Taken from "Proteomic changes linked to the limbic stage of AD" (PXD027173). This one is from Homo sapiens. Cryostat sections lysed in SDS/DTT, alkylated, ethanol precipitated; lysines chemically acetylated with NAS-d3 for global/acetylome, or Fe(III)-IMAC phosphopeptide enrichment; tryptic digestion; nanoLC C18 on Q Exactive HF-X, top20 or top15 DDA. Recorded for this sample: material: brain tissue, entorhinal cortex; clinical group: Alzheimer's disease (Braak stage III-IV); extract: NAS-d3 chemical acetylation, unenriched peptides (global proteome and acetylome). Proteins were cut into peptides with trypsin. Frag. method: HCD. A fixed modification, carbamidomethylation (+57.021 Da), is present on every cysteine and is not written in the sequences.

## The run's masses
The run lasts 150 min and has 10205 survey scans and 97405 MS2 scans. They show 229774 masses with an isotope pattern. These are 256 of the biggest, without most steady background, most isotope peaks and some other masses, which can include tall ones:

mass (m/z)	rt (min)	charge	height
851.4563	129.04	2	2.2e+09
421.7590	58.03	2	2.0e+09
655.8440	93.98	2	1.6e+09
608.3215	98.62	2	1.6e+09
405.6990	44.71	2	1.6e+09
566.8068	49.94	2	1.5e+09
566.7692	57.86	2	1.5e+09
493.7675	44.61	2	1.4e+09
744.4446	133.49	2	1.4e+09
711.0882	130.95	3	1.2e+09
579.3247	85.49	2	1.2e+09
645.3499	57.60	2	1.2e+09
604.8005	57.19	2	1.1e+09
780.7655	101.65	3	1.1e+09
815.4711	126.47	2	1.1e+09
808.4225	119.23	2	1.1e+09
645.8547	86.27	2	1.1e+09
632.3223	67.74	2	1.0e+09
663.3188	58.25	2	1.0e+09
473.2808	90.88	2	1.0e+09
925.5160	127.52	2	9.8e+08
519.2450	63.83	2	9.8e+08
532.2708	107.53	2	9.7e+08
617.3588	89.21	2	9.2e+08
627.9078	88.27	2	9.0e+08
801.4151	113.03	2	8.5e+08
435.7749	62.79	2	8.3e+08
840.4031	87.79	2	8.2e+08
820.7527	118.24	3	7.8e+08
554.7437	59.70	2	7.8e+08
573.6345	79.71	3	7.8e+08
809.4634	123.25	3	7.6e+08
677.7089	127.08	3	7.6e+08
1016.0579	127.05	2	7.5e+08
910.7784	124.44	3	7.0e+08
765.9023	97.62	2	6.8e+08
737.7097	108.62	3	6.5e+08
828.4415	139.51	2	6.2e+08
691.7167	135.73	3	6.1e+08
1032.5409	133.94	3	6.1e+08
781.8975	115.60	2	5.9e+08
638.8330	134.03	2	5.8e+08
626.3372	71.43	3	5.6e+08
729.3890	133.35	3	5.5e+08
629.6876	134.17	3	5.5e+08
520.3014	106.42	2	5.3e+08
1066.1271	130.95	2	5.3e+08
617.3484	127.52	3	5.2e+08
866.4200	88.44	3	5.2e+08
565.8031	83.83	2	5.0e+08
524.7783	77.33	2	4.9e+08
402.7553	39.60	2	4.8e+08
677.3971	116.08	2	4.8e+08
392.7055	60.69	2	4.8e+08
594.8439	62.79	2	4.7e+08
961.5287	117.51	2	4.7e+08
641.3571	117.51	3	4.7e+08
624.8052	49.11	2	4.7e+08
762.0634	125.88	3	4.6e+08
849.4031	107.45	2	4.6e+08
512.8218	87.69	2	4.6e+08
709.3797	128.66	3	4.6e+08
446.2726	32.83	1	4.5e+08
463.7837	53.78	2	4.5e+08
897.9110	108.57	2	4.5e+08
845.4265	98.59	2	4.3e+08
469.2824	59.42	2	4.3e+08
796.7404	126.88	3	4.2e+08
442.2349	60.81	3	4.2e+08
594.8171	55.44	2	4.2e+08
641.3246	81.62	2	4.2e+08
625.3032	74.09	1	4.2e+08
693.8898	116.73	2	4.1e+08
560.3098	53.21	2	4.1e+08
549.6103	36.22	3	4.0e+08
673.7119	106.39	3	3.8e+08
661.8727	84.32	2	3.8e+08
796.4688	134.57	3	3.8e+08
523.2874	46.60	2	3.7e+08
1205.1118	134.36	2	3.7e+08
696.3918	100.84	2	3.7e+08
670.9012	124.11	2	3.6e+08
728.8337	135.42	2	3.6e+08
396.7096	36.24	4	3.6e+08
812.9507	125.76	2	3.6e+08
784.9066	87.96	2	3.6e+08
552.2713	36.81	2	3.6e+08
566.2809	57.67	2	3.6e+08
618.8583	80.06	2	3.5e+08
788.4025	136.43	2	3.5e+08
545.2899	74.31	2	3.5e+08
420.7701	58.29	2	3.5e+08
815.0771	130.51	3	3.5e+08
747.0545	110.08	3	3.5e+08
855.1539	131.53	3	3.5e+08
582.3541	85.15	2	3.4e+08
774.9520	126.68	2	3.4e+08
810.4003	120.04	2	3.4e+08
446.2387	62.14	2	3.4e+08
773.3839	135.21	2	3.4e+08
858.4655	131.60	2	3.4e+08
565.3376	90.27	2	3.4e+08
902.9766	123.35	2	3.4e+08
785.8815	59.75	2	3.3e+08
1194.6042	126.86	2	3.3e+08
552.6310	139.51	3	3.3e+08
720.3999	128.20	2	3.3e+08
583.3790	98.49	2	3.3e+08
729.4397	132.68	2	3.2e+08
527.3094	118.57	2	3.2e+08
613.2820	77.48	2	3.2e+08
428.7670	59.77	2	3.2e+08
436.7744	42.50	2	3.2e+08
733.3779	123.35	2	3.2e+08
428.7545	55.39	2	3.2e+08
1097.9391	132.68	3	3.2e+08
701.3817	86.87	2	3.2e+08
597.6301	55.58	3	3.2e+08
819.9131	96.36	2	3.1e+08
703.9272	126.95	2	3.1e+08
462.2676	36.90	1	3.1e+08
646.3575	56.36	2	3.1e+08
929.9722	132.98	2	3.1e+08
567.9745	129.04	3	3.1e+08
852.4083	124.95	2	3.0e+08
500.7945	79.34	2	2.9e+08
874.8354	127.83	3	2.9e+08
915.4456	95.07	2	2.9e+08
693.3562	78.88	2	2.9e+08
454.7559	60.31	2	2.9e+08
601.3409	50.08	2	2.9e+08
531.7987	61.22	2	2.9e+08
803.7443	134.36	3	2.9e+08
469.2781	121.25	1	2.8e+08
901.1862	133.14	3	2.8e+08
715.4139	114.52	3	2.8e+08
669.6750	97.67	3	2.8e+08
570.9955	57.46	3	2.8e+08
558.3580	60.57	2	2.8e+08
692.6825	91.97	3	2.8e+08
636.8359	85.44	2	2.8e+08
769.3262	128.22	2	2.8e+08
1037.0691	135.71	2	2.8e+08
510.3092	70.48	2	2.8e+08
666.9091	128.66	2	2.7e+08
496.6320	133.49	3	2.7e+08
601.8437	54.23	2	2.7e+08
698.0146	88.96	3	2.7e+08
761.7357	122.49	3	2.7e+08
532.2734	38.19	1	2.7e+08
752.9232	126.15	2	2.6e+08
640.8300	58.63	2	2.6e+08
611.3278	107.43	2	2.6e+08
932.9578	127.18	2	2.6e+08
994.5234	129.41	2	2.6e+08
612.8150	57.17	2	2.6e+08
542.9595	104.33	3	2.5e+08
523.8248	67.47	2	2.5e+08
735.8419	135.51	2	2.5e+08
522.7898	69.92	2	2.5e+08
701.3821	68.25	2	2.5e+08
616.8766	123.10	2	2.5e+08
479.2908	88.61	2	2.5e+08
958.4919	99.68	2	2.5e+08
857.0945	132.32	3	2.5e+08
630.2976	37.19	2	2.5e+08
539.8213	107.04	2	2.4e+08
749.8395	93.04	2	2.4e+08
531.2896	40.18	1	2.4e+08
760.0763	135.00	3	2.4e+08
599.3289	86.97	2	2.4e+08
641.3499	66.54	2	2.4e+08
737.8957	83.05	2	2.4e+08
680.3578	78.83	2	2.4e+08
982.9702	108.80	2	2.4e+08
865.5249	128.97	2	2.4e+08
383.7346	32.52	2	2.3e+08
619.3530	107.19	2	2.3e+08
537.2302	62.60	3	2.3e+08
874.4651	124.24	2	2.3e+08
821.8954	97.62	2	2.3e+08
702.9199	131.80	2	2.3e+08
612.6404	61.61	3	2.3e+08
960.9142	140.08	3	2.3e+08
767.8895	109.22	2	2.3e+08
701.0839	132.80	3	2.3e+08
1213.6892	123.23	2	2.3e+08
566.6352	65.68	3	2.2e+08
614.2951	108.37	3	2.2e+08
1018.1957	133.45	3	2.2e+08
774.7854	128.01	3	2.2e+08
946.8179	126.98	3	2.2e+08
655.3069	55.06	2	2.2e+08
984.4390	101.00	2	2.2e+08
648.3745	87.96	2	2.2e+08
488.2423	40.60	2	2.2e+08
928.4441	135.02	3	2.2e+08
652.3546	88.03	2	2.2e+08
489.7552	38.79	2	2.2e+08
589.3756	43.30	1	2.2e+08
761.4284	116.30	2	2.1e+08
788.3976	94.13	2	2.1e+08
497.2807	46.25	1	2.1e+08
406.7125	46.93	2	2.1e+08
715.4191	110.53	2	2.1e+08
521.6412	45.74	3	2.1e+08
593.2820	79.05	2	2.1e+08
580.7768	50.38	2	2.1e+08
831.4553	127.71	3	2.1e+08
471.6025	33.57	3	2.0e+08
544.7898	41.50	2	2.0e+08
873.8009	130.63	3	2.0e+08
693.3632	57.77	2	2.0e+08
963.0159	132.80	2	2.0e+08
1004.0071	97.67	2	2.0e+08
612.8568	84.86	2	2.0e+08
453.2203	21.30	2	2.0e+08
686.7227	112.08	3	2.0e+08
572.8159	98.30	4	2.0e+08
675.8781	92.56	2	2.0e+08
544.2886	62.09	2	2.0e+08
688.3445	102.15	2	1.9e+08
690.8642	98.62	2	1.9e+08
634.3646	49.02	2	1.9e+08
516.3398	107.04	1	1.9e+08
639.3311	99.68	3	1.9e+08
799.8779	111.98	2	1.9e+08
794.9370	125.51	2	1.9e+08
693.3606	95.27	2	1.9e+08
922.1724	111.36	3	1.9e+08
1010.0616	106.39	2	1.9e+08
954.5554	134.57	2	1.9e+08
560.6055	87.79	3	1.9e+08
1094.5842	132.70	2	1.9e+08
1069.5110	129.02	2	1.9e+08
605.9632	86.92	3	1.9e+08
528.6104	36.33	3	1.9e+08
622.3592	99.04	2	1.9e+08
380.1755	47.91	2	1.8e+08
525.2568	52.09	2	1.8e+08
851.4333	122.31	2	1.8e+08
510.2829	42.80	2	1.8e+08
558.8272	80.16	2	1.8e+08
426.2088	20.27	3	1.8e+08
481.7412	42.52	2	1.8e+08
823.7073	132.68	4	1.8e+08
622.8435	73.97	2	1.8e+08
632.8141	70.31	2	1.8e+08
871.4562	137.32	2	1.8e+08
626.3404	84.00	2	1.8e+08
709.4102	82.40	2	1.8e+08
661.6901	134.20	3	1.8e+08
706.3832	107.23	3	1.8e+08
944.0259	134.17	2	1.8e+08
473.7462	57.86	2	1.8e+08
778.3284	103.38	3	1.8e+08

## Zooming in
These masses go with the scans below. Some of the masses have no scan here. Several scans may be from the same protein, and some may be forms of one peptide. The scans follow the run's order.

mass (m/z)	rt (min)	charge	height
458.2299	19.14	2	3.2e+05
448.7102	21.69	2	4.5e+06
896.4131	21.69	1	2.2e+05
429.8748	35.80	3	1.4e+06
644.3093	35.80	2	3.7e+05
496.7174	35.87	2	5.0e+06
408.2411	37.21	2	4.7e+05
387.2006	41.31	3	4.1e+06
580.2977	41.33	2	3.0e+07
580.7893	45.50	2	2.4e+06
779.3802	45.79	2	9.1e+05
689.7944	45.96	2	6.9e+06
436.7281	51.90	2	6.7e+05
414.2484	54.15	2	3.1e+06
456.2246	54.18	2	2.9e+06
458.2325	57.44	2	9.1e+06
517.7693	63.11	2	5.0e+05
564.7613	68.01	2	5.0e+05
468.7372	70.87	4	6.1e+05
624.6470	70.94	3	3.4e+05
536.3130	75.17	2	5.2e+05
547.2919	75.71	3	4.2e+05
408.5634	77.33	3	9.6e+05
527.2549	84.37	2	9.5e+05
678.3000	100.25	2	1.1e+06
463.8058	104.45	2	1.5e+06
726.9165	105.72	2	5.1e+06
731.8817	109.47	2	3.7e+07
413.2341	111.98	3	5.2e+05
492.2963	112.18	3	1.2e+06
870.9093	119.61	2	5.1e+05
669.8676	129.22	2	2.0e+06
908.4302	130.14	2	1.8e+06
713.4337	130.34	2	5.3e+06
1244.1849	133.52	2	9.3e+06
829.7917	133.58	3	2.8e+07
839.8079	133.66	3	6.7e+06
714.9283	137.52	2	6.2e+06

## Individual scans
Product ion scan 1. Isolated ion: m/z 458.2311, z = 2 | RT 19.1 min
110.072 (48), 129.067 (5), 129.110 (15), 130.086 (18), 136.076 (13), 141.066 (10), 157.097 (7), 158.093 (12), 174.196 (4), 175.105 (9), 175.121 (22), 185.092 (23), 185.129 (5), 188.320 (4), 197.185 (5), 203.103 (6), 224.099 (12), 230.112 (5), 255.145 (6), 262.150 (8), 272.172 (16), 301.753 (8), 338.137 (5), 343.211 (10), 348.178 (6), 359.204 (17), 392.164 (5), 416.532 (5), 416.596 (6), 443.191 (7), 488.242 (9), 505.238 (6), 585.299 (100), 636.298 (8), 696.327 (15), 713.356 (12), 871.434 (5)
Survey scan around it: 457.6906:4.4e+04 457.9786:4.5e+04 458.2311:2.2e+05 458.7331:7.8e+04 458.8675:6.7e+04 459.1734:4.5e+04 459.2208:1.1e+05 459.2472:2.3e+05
Candidate: TTQPESPR, probability 0.99
Protein: Synaptic vesicle glycoprotein 2A (SV2A, Q7L0J3)
Identified fragments: 175.121: y1 | 272.172: y2 | 359.204: y3 | 488.242: y4 | 585.299: y5 | 713.356: y6 | 203.103: b2 | 158.093: y1-NH3 | 255.145: y2-NH3 | 696.327: y6-NH3 | 348.178: y6-H2O++ | 185.092: b2-H2O | 175.105: a2 | 230.112: TQ internal

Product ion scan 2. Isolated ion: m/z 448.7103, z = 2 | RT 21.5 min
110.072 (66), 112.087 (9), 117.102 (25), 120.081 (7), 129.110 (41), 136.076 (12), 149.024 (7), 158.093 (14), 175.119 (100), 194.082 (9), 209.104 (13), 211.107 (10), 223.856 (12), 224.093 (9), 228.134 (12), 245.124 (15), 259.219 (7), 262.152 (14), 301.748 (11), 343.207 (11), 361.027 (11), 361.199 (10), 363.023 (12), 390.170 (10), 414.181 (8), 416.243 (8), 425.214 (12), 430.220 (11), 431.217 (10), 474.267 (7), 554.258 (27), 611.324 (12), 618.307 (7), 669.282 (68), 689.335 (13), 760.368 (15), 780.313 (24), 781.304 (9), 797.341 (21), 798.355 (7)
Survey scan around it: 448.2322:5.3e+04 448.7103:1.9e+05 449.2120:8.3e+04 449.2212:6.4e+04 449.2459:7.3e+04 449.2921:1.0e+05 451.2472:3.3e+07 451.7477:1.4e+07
Candidate: VQDEYSR, probability 0.99
Protein: Synaptic vesicle glycoprotein 2A (SV2A, Q7L0J3)
Identified fragments: 175.119: y1 | 262.152: y2 | 425.214: y3 | 554.258: y4 | 669.282: y5 | 797.341: y6 | 228.134: b2 | 158.093: y1-NH3 | 245.124: y2-NH3 | 780.313: y6-NH3 | 390.170: y6-H2O++ | 211.107: b2-NH3 | 112.087: immonium R-NH3 | 136.076: immonium Y

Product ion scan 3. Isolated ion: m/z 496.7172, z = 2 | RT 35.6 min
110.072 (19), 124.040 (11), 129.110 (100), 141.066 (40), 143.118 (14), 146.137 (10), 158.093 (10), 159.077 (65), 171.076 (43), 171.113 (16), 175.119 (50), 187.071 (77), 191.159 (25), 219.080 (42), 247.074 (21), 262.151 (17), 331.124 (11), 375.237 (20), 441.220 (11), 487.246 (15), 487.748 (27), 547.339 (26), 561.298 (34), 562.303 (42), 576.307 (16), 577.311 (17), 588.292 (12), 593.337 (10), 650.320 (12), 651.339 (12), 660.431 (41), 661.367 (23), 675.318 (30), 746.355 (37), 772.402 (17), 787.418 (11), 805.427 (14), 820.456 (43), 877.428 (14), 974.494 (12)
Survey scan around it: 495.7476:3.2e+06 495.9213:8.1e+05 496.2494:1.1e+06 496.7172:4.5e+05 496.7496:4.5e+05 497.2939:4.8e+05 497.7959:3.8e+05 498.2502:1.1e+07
Candidate: DMASFHER, probability 0.99
Protein: NADP-dependent malic enzyme, mitochondrial (ME3, Q16798)
Identified fragments: 175.119: y1 | 441.220: y3 | 588.292: y4 | 675.318: y5 | 746.355: y6 | 247.074: b2 | 158.093: y1-NH3 | 219.080: a2 | 110.072: immonium H

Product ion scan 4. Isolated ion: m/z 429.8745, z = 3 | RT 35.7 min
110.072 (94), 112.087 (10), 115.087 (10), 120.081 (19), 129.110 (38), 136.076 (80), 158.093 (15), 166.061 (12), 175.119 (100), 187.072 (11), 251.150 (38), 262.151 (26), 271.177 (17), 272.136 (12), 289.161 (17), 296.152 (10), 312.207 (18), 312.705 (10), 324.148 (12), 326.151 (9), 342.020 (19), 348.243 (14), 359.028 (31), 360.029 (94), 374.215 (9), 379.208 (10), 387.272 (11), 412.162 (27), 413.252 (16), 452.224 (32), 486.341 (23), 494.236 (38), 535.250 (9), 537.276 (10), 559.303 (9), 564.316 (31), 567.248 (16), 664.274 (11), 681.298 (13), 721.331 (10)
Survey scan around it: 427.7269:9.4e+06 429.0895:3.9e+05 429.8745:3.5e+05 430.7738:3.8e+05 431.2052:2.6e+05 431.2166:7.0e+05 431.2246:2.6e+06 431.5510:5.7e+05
Candidate: LHQDINDYNR, probability 0.99
Protein: E3 ubiquitin-protein ligase RNF170 (RNF170, Q96K19)
Identified fragments: 175.119: y1 | 289.161: y2 | 452.224: y3 | 567.248: y4 | 681.298: y5 | 251.150: b2 | 379.208: b3 | 494.236: b4 | 158.093: y1-NH3 | 272.136: y2-NH3 | 664.274: y5-NH3 | 110.072: immonium H | 112.087: immonium R-NH3 | 136.076: immonium Y

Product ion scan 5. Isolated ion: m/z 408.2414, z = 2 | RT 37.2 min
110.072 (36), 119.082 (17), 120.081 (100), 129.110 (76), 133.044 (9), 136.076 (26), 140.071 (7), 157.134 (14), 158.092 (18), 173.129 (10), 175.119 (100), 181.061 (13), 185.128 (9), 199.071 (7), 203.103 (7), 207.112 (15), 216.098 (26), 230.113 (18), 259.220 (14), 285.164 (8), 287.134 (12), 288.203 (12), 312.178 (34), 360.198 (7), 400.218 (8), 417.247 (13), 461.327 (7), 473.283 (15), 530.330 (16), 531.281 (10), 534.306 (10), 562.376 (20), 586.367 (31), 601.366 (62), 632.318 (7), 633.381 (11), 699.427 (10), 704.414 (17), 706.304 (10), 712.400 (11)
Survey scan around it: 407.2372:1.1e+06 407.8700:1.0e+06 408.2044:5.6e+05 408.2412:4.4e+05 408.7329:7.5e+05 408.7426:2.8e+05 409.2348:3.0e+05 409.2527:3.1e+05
Candidate: AGTLQLGR, probability 0.40 or QTLLGAGR, probability 0.15
Another sequence also explains some of the peaks.
Identified fragments, taking the likeliest candidate: 175.119: y1 | 473.283: y4 | 586.367: y5 | 230.113: b3 | 158.092: y1-NH3 | 400.218: GTLQ internal

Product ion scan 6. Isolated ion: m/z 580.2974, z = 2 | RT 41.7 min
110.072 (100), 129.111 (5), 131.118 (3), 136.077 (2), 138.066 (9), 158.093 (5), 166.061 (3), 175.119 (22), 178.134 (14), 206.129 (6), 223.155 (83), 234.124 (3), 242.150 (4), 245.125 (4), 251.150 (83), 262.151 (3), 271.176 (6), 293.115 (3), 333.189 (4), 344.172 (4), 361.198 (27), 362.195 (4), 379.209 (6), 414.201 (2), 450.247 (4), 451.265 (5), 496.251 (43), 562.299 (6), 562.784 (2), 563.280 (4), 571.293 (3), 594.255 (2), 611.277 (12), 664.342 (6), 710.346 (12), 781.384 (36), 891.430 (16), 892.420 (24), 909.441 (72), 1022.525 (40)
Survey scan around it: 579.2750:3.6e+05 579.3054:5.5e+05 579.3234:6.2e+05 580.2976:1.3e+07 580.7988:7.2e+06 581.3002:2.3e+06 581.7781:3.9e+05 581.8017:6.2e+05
Candidate: HLQAVDYASR, probability 0.99
Protein: Synaptic vesicle glycoprotein 2A (SV2A, Q7L0J3)
Identified fragments: 175.119: y1 | 262.151: y2 | 333.189: y3 | 496.251: y4 | 611.277: y5 | 710.346: y6 | 781.384: y7 | 909.441: y8 | 1022.525: y9 | 251.150: b2 | 379.209: b3 | 450.247: b4 | 664.342: b6 | 158.093: y1-NH3 | 245.125: y2-NH3 | 594.255: y5-NH3 | 891.430: y8-H2O | 892.420: y8-NH3 | 361.198: b3-H2O | 223.155: a2 | 571.293: p-H2O++ | 242.150: LQ internal | 414.201: QAVD internal | 110.072: immonium H | 136.077: immonium Y

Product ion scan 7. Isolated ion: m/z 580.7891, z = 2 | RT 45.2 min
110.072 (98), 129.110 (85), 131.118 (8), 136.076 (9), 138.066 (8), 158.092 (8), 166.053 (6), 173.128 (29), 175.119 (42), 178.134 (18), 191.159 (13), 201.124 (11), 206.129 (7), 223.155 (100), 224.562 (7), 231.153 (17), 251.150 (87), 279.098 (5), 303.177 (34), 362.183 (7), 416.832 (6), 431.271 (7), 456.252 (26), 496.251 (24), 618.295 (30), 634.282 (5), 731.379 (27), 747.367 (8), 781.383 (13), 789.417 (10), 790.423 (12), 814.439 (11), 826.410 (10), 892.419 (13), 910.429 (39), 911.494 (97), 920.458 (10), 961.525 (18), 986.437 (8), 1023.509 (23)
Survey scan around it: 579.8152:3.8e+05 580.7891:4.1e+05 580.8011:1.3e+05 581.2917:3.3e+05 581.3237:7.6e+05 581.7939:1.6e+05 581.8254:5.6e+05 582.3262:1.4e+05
Compared with scan 6, this peptide measures about 0.98 Da heavier. Recurring here: scan 6's b2, y1, y4 and y7. Moved by the same mass: scan 6's y8 to 910.429, y9 to 1023.509.
Candidate: HLQ(deam)AVDYASR, probability 0.99
Protein: Synaptic vesicle glycoprotein 2A (SV2A, Q7L0J3)
Identified fragments: 175.119: y1 | 496.251: y4 | 781.383: y7 | 910.429: y8 | 1023.509: y9 | 251.150: b2 | 158.092: y1-NH3 | 892.419: y8-H2O | 362.183: b3-H2O | 223.155: a2 | 279.098: DY internal | 110.072: immonium H | 136.076: immonium Y

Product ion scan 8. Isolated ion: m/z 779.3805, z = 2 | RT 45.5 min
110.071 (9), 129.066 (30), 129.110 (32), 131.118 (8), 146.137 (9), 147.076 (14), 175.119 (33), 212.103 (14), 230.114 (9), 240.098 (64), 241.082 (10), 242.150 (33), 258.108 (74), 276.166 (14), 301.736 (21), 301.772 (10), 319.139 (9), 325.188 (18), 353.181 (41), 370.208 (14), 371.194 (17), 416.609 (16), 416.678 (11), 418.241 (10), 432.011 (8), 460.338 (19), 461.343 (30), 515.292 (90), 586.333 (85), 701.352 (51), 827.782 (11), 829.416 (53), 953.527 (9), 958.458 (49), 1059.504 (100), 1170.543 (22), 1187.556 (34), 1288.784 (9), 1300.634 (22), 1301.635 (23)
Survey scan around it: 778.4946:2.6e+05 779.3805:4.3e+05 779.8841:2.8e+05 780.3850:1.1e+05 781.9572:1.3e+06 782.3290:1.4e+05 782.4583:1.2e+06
Candidate: EQLQTEQDAPAATR, probability 0.99
Protein: E3 ubiquitin-protein ligase RNF170 (RNF170, Q96K19)
Identified fragments: 175.119: y1 | 276.166: y2 | 418.241: y4 | 515.292: y5 | 586.333: y6 | 701.352: y7 | 829.416: y8 | 958.458: y9 | 1059.504: y10 | 1187.556: y11 | 258.108: b2 | 371.194: b3 | 1170.543: y11-NH3 | 240.098: b2-H2O | 241.082: b2-NH3 | 353.181: b3-H2O | 230.114: a2 | 242.150: QL internal | 370.208: QLQ internal

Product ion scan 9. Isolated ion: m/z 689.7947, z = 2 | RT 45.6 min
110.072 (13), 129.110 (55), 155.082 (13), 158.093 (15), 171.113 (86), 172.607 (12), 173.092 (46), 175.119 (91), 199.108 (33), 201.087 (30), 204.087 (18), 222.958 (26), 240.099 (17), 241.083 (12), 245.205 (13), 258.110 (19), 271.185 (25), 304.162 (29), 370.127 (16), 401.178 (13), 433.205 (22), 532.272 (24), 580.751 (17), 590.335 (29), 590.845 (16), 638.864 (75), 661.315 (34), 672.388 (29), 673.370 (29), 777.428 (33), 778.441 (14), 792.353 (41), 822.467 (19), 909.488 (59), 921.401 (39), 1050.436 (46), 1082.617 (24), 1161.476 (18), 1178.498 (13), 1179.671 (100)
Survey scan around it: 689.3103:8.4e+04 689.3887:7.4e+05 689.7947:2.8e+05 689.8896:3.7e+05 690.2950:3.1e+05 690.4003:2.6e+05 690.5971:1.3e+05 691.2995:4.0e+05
Candidate: AEQEEMEVEER, probability 0.99
Protein: Phosphatidylinositol 5-phosphate 4-kinase type-2 beta (PIP4K2B, P78356)
Identified fragments: 175.119: y1 | 304.162: y2 | 433.205: y3 | 532.272: y4 | 661.315: y5 | 792.353: y6 | 921.401: y7 | 1050.436: y8 | 1178.498: y9 | 201.087: b2 | 158.093: y1-NH3 | 1161.476: y9-NH3 | 580.751: y9-H2O++ | 173.092: a2

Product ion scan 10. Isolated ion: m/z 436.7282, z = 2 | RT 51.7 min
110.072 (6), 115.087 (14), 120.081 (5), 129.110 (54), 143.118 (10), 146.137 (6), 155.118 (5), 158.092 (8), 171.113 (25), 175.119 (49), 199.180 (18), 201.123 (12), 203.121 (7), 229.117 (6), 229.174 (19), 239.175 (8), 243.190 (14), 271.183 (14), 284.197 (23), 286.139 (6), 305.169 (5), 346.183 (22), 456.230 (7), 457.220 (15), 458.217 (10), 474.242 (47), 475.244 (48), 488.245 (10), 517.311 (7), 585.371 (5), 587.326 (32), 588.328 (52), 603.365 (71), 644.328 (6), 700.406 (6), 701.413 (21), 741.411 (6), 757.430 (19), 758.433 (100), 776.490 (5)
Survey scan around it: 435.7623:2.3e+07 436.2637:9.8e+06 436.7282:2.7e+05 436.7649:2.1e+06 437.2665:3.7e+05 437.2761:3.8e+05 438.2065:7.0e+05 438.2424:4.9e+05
Candidate: DLGVPESR, probability 0.99
Protein: Plexin-B1 (PLXNB1, O43157)
Identified fragments: 175.119: y1 | 488.245: y4 | 644.328: y6 | 757.430: y7 | 229.117: b2 | 286.139: b3 | 158.092: y1-NH3 | 201.123: a2
Likely co-fragmented peptide: IGLIQGNR (2+, m/z 435.76): 171.113: b2 | 284.197: b3 | 346.183: y3 | 474.242: y4 | 587.326: y5 | 700.406: y6

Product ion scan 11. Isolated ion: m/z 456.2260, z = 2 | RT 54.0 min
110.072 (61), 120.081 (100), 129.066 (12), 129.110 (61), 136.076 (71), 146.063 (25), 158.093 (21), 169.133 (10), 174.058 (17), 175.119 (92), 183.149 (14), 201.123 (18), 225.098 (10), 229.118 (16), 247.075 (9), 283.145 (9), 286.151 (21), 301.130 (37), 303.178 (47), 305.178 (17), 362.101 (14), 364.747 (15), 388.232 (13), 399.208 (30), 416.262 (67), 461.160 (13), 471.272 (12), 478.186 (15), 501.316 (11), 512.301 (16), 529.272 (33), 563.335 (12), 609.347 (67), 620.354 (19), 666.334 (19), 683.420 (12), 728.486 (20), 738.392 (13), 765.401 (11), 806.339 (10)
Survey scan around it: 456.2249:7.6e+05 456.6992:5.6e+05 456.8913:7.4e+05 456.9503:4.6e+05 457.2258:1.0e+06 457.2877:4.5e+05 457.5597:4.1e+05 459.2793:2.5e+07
Candidate: (ac)-MEPLSHR, probability 0.99
Protein: Active breakpoint cluster region-related protein (ABR, Q12979)
Identified fragments: 175.119: y1 | 399.208: y3 | 609.347: y5 | 305.178: y5++ | 738.392: y6 | 174.058: b1 | 158.093: y1-NH3 | 146.063: a1 | 110.072: immonium H

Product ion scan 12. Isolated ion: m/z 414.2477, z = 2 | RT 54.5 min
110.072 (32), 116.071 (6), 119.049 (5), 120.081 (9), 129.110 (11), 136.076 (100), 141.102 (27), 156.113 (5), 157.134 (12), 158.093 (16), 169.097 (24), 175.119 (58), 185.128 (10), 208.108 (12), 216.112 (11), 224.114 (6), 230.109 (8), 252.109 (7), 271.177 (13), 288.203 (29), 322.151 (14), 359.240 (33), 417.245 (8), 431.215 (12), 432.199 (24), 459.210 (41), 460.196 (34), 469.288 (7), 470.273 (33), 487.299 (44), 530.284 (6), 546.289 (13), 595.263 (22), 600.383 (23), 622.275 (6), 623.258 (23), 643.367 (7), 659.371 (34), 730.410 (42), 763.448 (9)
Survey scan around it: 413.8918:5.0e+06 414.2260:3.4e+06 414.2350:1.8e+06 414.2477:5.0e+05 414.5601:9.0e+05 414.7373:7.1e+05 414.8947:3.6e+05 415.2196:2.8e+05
Candidate: LALFAHR, probability 0.45
Protein: Vacuolar protein sorting-associated protein 35 (VPS35, Q96QK1), if the peptide is right
Identified fragments: 175.119: y1 | 530.284: y4 | 643.367: y5 | 185.128: b2 | 158.093: y1-NH3 | 157.134: a2 | 110.072: immonium H | 120.081: immonium F

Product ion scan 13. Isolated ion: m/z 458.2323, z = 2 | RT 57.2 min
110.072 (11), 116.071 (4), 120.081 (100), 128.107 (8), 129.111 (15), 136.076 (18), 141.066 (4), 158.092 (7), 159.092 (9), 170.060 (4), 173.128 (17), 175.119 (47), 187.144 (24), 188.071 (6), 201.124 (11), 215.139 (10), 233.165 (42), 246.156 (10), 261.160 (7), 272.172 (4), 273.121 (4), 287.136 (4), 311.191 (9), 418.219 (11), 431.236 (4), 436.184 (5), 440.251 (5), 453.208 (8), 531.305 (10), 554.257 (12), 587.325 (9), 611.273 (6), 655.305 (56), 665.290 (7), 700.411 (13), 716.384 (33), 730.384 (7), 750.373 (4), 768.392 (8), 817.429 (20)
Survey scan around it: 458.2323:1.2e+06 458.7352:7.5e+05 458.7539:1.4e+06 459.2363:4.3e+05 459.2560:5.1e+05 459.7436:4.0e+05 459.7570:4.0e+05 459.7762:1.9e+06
Candidate: FLTTYDR, probability 0.99
Protein: Phosphatidylinositol 5-phosphate 4-kinase type-2 beta (PIP4K2B, P78356)
Identified fragments: 175.119: y1 | 453.208: y3 | 554.257: y4 | 655.305: y5 | 768.392: y6 | 261.160: b2 | 158.092: y1-NH3 | 273.121: y2-NH3 | 436.184: y3-NH3 | 750.373: y6-H2O | 233.165: a2 | 187.144: LT-CO internal | 215.139: LT internal | 120.081: immonium F | 136.076: immonium Y

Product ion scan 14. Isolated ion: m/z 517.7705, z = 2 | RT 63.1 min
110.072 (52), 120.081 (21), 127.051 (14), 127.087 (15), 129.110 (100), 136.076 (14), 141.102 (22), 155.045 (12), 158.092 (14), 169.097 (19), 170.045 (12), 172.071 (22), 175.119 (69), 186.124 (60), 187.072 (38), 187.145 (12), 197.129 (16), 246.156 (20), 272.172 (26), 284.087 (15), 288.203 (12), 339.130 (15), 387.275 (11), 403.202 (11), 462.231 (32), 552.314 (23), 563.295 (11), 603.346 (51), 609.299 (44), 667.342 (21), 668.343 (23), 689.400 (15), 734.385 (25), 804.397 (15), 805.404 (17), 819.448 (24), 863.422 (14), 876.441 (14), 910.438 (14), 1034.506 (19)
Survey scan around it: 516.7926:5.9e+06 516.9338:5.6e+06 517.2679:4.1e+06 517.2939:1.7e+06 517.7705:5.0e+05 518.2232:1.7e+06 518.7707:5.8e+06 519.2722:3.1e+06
Candidate: unknown

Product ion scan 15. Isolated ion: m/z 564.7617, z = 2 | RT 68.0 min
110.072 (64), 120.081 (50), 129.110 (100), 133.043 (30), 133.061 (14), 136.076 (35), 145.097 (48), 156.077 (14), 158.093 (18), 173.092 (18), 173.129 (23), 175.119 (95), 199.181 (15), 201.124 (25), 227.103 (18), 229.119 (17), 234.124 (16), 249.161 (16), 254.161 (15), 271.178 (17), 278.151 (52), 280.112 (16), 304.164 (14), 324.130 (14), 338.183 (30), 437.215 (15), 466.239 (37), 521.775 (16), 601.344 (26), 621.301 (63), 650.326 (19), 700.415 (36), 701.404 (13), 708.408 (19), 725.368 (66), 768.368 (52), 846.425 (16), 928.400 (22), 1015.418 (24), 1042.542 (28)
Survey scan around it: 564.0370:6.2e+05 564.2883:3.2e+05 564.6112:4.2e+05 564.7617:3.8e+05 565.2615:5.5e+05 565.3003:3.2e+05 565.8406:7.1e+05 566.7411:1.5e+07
Candidate: LSCFGPEYR, probability 0.99
Protein: Synaptic vesicle glycoprotein 2A (SV2A, Q7L0J3)
Identified fragments: 175.119: y1 | 338.183: y2 | 621.301: y5 | 768.368: y6 | 928.400: y7 | 201.124: b2 | 158.093: y1-NH3 | 173.129: a2 | 120.081: immonium F | 133.043: immonium C(cam) | 136.076: immonium Y

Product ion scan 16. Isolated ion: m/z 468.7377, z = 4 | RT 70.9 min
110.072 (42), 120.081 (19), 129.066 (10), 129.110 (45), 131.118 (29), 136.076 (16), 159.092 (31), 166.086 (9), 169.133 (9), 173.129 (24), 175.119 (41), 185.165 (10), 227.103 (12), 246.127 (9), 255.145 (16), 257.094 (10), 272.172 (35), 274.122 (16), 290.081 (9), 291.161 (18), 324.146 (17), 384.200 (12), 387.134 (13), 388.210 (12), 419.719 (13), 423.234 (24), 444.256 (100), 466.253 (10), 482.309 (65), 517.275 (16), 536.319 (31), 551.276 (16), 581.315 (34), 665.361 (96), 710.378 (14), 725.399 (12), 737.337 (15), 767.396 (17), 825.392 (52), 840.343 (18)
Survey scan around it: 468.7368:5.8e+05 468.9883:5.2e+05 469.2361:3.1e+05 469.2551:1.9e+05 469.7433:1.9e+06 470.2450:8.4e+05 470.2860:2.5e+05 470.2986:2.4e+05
Candidate: HHLYCEPPVEQPLPR, probability 0.99
Protein: Plexin-B1 (PLXNB1, O43157)
Identified fragments: 175.119: y1 | 272.172: y2 | 482.309: y4 | 581.315: y10++ | 388.210: b3 | 551.276: b4 | 840.343: b6 | 255.145: y2-NH3 | 387.134: CEP internal | 110.072: immonium H | 136.076: immonium Y

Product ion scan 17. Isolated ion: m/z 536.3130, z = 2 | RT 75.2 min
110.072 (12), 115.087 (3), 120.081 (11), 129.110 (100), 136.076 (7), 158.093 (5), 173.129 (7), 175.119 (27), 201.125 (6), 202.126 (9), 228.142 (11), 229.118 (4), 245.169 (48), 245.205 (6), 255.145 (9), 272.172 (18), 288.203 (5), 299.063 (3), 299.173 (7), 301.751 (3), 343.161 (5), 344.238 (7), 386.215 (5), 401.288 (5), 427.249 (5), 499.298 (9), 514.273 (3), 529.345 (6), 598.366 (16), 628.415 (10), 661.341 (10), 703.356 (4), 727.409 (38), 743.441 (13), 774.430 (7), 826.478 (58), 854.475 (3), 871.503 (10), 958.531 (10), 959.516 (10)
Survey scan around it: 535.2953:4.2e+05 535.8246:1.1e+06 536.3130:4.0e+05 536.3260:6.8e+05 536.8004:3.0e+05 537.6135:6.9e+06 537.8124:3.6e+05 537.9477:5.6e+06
Candidate: LSQDVQLLR, probability 0.99
Protein: NADP-dependent malic enzyme, mitochondrial (ME3, Q16798)
Identified fragments: 175.119: y1 | 288.203: y2 | 401.288: y3 | 529.345: y4 | 628.415: y5 | 743.441: y6 | 871.503: y7 | 958.531: y8 | 201.125: b2 | 158.093: y1-NH3 | 854.475: y7-NH3 | 427.249: y7-H2O++ | 173.129: a2 | 343.161: QDV internal

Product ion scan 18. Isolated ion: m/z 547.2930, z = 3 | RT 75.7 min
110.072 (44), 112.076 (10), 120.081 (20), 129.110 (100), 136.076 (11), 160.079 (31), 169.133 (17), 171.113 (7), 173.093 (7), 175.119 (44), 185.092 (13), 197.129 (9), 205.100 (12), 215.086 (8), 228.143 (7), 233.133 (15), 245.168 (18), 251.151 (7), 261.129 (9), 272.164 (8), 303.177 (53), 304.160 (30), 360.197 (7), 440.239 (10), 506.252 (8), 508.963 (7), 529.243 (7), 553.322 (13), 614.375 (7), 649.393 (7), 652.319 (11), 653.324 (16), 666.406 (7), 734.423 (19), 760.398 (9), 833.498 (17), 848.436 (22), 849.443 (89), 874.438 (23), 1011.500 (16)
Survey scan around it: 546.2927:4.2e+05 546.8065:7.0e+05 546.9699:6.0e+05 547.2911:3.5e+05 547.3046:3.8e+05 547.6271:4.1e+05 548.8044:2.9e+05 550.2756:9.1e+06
Candidate: MTAVLLHNTQLDQR, probability 0.85
Protein: Polyribonucleotide nucleotidyltransferase 1, mitochondrial (PNPT1, Q8TCS8)
Identified fragments: 175.119: y1 | 303.177: y2 | 760.398: y6 | 874.438: y7 | 1011.500: y8 | 506.252: y8++ | 215.086: b2-H2O | 205.100: a2 | 110.072: immonium H

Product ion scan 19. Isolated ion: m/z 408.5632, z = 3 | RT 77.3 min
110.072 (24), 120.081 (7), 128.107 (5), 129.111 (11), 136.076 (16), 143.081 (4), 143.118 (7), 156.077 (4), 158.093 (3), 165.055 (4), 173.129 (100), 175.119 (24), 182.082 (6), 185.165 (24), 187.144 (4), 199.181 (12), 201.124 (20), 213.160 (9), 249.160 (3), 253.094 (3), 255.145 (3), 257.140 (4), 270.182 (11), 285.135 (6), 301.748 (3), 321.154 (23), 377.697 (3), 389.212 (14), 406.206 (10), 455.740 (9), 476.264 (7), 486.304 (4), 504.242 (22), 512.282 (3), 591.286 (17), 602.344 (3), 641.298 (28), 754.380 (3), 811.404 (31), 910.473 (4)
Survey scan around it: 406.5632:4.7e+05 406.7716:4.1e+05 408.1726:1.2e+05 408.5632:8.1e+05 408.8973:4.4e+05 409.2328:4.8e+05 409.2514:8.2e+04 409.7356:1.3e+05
Candidate: SLLVGIHDVDR, probability 0.99
Protein: Phosphatidylinositol 5-phosphate 4-kinase type-2 beta (PIP4K2B, P78356)
Identified fragments: 175.119: y1 | 389.212: y3 | 504.242: y4 | 641.298: y5 | 321.154: y5++ | 754.380: y6 | 377.697: y6++ | 811.404: y7 | 406.206: y7++ | 910.473: y8 | 455.740: y8++ | 512.282: y9++ | 201.124: b2 | 158.093: y1-NH3 | 173.129: a2 | 185.165: LV-CO internal | 213.160: LV internal | 253.094: HD internal | 270.182: LVG internal | 110.072: immonium H

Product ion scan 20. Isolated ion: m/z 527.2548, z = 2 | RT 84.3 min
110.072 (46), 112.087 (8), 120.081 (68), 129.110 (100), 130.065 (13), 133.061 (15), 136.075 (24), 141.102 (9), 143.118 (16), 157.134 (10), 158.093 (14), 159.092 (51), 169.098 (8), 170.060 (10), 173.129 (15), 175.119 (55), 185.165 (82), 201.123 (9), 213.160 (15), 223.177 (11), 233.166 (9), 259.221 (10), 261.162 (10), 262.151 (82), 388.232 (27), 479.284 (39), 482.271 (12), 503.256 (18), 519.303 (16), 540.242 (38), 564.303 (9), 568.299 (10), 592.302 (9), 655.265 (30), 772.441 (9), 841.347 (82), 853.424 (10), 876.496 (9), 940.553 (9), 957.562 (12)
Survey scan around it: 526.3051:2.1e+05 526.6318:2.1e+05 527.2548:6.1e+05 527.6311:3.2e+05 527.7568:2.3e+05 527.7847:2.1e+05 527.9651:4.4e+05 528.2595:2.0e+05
Candidate: LVWDYDSR, probability 0.99
Protein: Copine-7 (CPNE7, Q9UBL6)
Identified fragments: 175.119: y1 | 262.151: y2 | 540.242: y4 | 655.265: y5 | 841.347: y6 | 213.160: b2 | 158.093: y1-NH3 | 185.165: a2 | 112.087: immonium R-NH3 | 136.075: immonium Y | 159.092: immonium W

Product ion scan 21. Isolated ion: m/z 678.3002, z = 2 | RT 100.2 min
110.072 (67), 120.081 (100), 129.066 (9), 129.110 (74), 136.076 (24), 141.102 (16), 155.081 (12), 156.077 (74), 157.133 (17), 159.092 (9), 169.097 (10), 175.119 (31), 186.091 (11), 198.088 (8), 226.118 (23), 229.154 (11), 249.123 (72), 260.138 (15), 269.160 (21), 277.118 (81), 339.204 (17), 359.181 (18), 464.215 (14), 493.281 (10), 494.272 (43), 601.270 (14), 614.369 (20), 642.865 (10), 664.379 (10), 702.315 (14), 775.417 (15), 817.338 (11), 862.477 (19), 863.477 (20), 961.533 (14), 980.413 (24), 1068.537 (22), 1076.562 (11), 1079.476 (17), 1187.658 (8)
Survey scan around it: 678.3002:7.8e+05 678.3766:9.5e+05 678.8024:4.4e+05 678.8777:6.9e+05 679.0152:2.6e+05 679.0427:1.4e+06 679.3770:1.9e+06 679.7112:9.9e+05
Candidate: FEVYDTHGPSGF, probability 0.99
Protein: Copine-7 (CPNE7, Q9UBL6)
Identified fragments: 464.215: y5 | 601.270: y6 | 702.315: y7 | 817.338: y8 | 980.413: y9 | 1079.476: y10 | 277.118: b2 | 249.123: a2 | 155.081: GP internal | 110.072: immonium H | 120.081: immonium F | 136.076: immonium Y

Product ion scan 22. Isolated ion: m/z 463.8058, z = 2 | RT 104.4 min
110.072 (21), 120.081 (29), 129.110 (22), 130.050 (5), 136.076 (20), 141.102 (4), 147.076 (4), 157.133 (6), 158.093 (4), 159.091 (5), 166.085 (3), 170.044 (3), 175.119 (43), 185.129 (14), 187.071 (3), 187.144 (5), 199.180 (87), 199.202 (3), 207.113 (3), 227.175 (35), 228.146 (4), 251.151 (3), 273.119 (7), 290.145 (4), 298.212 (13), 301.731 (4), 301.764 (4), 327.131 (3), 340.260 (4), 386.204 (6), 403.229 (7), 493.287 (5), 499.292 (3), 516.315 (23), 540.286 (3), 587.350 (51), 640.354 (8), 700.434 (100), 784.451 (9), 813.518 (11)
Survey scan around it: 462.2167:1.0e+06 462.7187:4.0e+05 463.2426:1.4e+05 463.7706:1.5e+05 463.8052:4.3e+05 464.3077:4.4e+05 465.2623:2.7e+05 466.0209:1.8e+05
Candidate: IIIALIDR, probability 0.99
Protein: Vacuolar protein sorting-associated protein 35 (VPS35, Q96QK1)
Identified fragments: 175.119: y1 | 290.145: y2 | 403.229: y3 | 516.315: y4 | 587.350: y5 | 700.434: y6 | 813.518: y7 | 227.175: b2 | 340.260: b3 | 158.093: y1-NH3 | 273.119: y2-NH3 | 386.204: y3-NH3 | 499.292: y4-NH3 | 199.180: a2 | 157.133: IA-CO internal | 185.129: IA internal | 298.212: IIA internal

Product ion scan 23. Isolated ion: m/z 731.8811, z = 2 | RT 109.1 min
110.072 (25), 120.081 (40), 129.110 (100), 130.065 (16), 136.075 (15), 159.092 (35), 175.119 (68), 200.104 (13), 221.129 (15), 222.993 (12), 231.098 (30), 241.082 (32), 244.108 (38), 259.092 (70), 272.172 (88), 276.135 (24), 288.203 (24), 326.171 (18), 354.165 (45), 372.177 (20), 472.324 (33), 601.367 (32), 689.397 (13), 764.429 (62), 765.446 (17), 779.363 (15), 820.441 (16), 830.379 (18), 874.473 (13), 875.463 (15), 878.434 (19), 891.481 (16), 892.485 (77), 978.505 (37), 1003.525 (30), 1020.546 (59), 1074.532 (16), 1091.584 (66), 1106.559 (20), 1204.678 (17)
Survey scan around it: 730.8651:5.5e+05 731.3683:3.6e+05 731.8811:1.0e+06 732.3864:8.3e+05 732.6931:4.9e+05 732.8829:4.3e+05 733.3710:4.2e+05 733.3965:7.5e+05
Candidate: EELAQQYEAILR, probability 0.99
Protein: Synaptic vesicle glycoprotein 2A (SV2A, Q7L0J3)
Identified fragments: 175.119: y1 | 288.203: y2 | 472.324: y4 | 601.367: y5 | 764.429: y6 | 892.485: y7 | 1020.546: y8 | 1091.584: y9 | 1204.678: y10 | 259.092: b2 | 372.177: b3 | 874.473: y7-H2O | 875.463: y7-NH3 | 1003.525: y8-NH3 | 241.082: b2-H2O | 354.165: b3-H2O | 231.098: a2 | 200.104: AQ internal | 136.075: immonium Y

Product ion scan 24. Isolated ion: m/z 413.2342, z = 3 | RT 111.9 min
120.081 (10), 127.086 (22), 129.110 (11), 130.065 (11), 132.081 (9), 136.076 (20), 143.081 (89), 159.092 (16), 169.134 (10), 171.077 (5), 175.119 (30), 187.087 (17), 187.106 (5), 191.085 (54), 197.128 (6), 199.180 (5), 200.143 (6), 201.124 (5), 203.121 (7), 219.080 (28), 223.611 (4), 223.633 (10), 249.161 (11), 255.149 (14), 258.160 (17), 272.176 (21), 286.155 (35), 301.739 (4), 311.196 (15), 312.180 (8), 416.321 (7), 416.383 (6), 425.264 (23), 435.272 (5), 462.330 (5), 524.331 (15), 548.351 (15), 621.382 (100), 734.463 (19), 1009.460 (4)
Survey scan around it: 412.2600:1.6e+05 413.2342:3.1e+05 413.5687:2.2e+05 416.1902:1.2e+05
Candidate: SMVWLPVLHR, probability 0.99
Protein: Dystrophin (DMD, P11532) (or a close relative)
Identified fragments: 175.119: y1 | 312.180: y2 | 425.264: y3 | 524.331: y4 | 621.382: y5 | 311.196: y5++ | 734.463: y6 | 219.080: b2 | 191.085: a2 | 169.134: PV-CO internal | 197.128: PV internal | 258.160: VW-CO internal | 286.155: VW internal | 159.092: immonium W

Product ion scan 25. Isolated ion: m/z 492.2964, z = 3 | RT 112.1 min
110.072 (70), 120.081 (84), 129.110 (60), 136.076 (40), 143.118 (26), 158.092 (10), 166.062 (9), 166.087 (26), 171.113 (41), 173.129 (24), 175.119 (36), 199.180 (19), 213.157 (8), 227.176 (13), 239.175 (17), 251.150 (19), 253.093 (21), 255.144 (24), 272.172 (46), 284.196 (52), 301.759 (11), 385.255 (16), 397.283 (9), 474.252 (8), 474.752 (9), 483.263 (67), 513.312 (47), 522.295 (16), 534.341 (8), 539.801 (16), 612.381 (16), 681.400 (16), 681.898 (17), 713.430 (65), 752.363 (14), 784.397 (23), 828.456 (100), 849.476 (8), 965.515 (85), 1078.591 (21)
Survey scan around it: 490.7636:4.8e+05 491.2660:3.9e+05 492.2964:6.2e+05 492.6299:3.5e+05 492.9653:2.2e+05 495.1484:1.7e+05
Candidate: LGLLLHDSIQIPR, probability 0.99
Protein: Dystrophin (DMD, P11532)
Identified fragments: 175.119: y1 | 272.172: y2 | 385.255: y3 | 513.312: y4 | 713.430: y6 | 828.456: y7 | 965.515: y8 | 483.263: y8++ | 1078.591: y9 | 539.801: y9++ | 681.400: y12++ | 171.113: b2 | 284.196: b3 | 397.283: b4 | 849.476: b8 | 158.092: y1-NH3 | 255.144: y2-NH3 | 474.252: y8-H2O++ | 474.752: y8-NH3++ | 143.118: a2 | 199.180: LL-CO internal | 227.176: LL internal | 251.150: LH internal | 253.093: HD internal | 110.072: immonium H | 681.898: y12++ iso1

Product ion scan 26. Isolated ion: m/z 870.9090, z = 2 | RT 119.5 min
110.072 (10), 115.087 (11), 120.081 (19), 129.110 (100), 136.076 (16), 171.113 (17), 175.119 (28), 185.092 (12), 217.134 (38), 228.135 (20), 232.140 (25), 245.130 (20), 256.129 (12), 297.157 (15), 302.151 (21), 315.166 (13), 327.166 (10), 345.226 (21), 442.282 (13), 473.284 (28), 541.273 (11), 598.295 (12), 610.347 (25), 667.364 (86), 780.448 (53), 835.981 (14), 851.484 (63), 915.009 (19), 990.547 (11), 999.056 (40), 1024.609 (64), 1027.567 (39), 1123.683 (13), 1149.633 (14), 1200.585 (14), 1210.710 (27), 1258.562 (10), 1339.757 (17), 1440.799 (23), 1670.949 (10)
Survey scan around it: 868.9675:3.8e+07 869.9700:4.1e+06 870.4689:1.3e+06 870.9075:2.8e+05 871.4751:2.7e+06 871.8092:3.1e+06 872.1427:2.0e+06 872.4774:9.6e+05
Candidate: SPAAGVDFELESFSER, probability 0.70
Protein: Carboxypeptidase E (CPE, P16870), if the peptide is right
Identified fragments: 175.119: y1 | 1258.562: y10 | 185.092: b2 | 256.129: b3 | 327.166: b4 | 228.135: a3 | 120.081: immonium F

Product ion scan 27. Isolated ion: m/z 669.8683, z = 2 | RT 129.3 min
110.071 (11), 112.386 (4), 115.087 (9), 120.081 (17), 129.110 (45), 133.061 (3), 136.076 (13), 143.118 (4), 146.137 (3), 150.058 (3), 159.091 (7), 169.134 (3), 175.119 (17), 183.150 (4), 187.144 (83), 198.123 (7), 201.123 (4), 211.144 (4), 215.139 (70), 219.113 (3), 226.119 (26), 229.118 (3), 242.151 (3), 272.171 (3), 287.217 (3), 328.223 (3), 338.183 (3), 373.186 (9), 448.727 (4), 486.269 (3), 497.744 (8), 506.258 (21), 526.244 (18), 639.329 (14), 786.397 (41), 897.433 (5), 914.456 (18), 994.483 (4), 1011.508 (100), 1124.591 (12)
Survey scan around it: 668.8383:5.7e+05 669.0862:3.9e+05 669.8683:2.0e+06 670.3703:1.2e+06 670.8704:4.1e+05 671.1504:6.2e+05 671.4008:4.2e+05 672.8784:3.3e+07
Candidate: TLLPQFLGMYR, probability 0.99
Protein: Phosphatidylinositol 5-phosphate 4-kinase type-2 beta (PIP4K2B, P78356) (or a close relative)
Identified fragments: 175.119: y1 | 338.183: y2 | 526.244: y4 | 639.329: y5 | 786.397: y6 | 914.456: y7 | 1011.508: y8 | 506.258: y8++ | 1124.591: y9 | 215.139: b2 | 328.223: b3 | 897.433: y7-NH3 | 994.483: y8-NH3 | 497.744: y8-NH3++ | 187.144: a2 | 183.150: LP-CO internal | 198.123: PQ-CO internal | 211.144: LP internal | 226.119: PQ internal | 373.186: PQF internal | 486.269: LPQF internal | 120.081: immonium F | 136.076: immonium Y

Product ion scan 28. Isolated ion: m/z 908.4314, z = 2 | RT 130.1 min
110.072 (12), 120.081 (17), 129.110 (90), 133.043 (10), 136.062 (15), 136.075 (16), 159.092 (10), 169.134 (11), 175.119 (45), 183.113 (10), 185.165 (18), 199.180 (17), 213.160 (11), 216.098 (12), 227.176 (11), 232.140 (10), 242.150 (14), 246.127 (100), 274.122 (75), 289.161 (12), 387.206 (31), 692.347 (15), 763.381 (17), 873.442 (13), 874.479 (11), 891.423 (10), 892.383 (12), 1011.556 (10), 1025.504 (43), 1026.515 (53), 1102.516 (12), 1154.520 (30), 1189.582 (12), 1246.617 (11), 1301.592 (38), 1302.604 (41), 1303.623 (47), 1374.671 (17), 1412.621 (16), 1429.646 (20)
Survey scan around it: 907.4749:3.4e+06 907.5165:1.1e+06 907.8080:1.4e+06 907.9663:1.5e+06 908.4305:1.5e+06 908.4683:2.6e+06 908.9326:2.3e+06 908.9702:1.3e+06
Candidate: CLIQFEDFANANAFR, probability 0.99
Protein: NADP-dependent malic enzyme, mitochondrial (ME3, Q16798)
Identified fragments: 175.119: y1 | 692.347: y6 | 763.381: y7 | 1154.520: y10 | 1301.592: y11 | 1429.646: y12 | 274.122: b2 | 387.206: b3 | 1412.621: y12-NH3 | 133.043: a1 | 246.127: a2 | 199.180: LI-CO internal | 227.176: LI internal | 242.150: IQ internal | 120.081: immonium F | 1302.604: y11 iso1

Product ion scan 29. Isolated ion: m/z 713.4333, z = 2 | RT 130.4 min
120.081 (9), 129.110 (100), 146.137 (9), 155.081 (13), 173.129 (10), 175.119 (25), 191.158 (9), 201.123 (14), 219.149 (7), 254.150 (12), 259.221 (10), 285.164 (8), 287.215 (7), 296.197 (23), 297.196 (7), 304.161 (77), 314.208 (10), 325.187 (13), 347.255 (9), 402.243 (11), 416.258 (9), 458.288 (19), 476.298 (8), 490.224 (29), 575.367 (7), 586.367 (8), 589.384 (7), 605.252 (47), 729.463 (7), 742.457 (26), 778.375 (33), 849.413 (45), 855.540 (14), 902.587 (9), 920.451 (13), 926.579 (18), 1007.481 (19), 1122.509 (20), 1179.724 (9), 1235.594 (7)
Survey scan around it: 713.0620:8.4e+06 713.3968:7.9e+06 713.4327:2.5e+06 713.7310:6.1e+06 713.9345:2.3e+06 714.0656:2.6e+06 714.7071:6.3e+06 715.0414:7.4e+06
Candidate: VFPGVALGVIAGGIR, probability 0.99
Protein: NADP-dependent malic enzyme, mitochondrial (ME3, Q16798)
Identified fragments: 175.119: y1 | 402.243: y4 | 586.367: y6 | 742.457: y8 | 855.540: y9 | 926.579: y10 | 1179.724: y13 | 219.149: a2 | 120.081: immonium F

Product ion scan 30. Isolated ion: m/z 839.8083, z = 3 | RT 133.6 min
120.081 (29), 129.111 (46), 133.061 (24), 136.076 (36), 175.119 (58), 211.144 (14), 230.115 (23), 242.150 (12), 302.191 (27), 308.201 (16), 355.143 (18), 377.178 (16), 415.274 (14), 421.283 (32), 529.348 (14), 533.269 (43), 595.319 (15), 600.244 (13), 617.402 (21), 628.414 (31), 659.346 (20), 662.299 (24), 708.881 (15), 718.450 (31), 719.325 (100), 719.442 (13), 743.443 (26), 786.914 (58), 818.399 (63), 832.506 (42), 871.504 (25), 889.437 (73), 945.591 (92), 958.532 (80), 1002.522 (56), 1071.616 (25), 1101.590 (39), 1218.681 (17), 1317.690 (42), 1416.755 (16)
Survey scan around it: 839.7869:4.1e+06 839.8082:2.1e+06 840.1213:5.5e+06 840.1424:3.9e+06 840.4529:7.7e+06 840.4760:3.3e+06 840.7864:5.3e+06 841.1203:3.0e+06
Compared with scan 17, this peptide measures about 1445.79 Da heavier. Shared peaks include scan 17's y1, y4, y5, y6, y7 and y8.
Candidate: LQLGIHGLIPPCFLSQDVQLLR, probability 0.99
Protein: NADP-dependent malic enzyme, mitochondrial (ME3, Q16798)
Identified fragments: 175.119: y1 | 529.348: y4 | 628.414: y5 | 743.443: y6 | 871.504: y7 | 958.532: y8 | 1071.616: y9 | 1218.681: y10 | 786.914: y13++ | 242.150: b2 | 832.506: b8 | 945.591: b9 | 355.143: PPC internal | 421.283: LIPP internal | 120.081: immonium F

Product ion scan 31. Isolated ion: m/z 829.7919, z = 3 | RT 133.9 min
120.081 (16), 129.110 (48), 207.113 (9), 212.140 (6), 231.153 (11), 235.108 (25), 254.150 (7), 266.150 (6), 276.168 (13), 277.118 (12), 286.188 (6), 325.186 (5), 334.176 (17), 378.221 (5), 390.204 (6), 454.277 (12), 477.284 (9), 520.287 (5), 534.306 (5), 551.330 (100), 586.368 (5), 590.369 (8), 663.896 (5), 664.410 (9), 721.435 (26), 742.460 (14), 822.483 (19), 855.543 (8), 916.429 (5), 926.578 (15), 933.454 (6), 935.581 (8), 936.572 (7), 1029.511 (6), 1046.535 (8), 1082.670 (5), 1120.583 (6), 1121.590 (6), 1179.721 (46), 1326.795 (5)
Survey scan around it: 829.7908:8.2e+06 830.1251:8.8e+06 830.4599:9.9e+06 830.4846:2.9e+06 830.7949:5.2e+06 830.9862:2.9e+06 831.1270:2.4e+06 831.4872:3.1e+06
Relative to scan 29, the neutral mass is about 1061.50 Da heavier. The peaks in common include that scan's y6, y8, y9, y10 and y13.
Candidate: FIPGQGNNAYVFPGVALGVIAGGIR, probability 0.90
Protein: NADP-dependent malic enzyme, mitochondrial (ME3, Q16798)
Identified fragments: 586.368: y6 | 742.460: y8 | 855.543: y9 | 926.578: y10 | 1082.670: y12 | 1179.721: y13 | 590.369: y13++ | 1326.795: y14 | 663.896: y14++ | 254.150: PGV internal | 325.186: PGVA internal | 334.176: AYV internal | 120.081: immonium F

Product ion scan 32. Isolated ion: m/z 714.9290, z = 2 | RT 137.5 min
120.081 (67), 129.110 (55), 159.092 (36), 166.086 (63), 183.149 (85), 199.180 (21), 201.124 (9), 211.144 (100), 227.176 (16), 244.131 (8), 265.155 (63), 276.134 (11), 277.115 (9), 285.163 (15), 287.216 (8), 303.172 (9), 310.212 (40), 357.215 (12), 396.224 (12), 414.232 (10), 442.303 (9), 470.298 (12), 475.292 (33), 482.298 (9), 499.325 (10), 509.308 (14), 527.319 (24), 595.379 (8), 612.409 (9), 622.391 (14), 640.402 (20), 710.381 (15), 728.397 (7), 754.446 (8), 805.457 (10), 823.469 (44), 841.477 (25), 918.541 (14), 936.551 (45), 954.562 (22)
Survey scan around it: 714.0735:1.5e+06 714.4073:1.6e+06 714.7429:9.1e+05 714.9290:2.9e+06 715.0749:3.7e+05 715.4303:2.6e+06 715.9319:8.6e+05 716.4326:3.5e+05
Candidate: LLSGVGIGGSIPIVF, probability 0.99
Protein: Synaptic vesicle glycoprotein 2A (SV2A, Q7L0J3)
Identified fragments: 166.086: y1 | 265.155: y2 | 475.292: y4 | 227.176: b2 | 470.298: b5 | 527.319: b6 | 640.402: b7 | 754.446: b9 | 841.477: b10 | 954.562: b11 | 509.308: b6-H2O | 622.391: b7-H2O | 823.469: b10-H2O | 936.551: b11-H2O | 199.180: a2 | 442.303: a5 | 499.325: a6 | 612.409: a7 | 183.149: IP-CO internal | 201.124: LS internal | 211.144: IP internal | 244.131: SGV internal | 310.212: PIV internal | 357.215: LSGV internal | 120.081: immonium F

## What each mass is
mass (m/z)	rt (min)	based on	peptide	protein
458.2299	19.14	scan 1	TTQPESPR	SV2A
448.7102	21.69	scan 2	VQDEYSR	SV2A
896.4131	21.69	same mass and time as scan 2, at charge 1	VQDEYSR	SV2A
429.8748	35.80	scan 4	LHQDINDYNR	RNF170
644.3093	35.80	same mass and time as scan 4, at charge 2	LHQDINDYNR	RNF170
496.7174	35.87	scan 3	DMASFHER	ME3
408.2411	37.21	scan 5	AGTLQLGR (only a guess)	-
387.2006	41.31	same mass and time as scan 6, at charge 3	HLQAVDYASR	SV2A
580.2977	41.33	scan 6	HLQAVDYASR	SV2A
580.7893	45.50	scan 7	HLQ(deam)AVDYASR	SV2A
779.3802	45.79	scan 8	EQLQTEQDAPAATR	RNF170
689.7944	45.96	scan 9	AEQEEMEVEER	PIP4K2B
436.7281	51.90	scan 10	DLGVPESR	PLXNB1
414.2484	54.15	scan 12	LALFAHR (only a guess)	VPS35, if the peptide is right
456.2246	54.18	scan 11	(ac)-MEPLSHR	ABR
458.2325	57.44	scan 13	FLTTYDR	PIP4K2B
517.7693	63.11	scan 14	not assigned	-
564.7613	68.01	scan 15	LSCFGPEYR	SV2A
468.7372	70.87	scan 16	HHLYCEPPVEQPLPR	PLXNB1
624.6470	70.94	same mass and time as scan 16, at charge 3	HHLYCEPPVEQPLPR	PLXNB1
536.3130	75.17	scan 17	LSQDVQLLR	ME3
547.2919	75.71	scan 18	MTAVLLHNTQLDQR	PNPT1
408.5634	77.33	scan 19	SLLVGIHDVDR	PIP4K2B
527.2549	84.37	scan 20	LVWDYDSR	CPNE7
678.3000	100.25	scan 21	FEVYDTHGPSGF	CPNE7
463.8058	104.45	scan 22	IIIALIDR	VPS35
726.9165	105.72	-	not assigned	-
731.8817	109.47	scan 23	EELAQQYEAILR	SV2A
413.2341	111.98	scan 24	SMVWLPVLHR	DMD (or a close relative)
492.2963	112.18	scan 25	LGLLLHDSIQIPR	DMD
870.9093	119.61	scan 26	SPAAGVDFELESFSER (uncertain)	CPE, if the peptide is right
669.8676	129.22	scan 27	TLLPQFLGMYR	PIP4K2B (or a close relative)
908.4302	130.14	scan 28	CLIQFEDFANANAFR	ME3
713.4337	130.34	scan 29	VFPGVALGVIAGGIR	ME3
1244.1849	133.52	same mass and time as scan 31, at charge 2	FIPGQGNNAYVFPGVALGVIAGGIR	ME3
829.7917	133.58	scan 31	FIPGQGNNAYVFPGVALGVIAGGIR	ME3
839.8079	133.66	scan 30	LQLGIHGLIPPCFLSQDVQLLR	ME3
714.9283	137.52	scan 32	LLSGVGIGGSIPIVF	SV2A

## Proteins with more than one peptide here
- Scans 1, 2, 6, 7, 15, 23 and 32: 6 peptides of Synaptic vesicle glycoprotein 2A (SV2A, Q7L0J3). These scans cover residues 37-43, 146-157, 263-277, 352-359, 436-444 and 474-483 of its 742 residues.
- Scans 3, 17, 28, 29, 30 and 31: 6 peptides of NADP-dependent malic enzyme, mitochondrial (ME3, Q16798). These scans cover residues 71-92, 275-289, 428-435 and 482-506 of its 604 residues.
- Scans 4 and 8: 2 peptides of E3 ubiquitin-protein ligase RNF170 (RNF170, Q96K19). These scans cover residues 65-78 and 152-161 of its 258 residues.
- Scans 9, 13, 19 and 27: 4 peptides of Phosphatidylinositol 5-phosphate 4-kinase type-2 beta (PIP4K2B, P78356). These scans cover residues 139-145, 178-188 and 280-301 of its 416 residues. 1 of the peptides could also come from a close relative.
- Scans 10 and 16: 2 peptides of Plexin-B1 (PLXNB1, O43157). These scans cover residues 1433-1447 and 1588-1595 of its 2135 residues.
- Scans 20 and 21: 2 peptides of Copine-7 (CPNE7, Q9UBL6). These scans cover residues 91-102 and 304-311 of its 633 residues.
- Scans 24 and 25: 2 peptides of Dystrophin (DMD, P11532). These scans cover residues 3234-3246 and 3291-3300 of its 3685 residues. 1 of the peptides could also come from a close relative.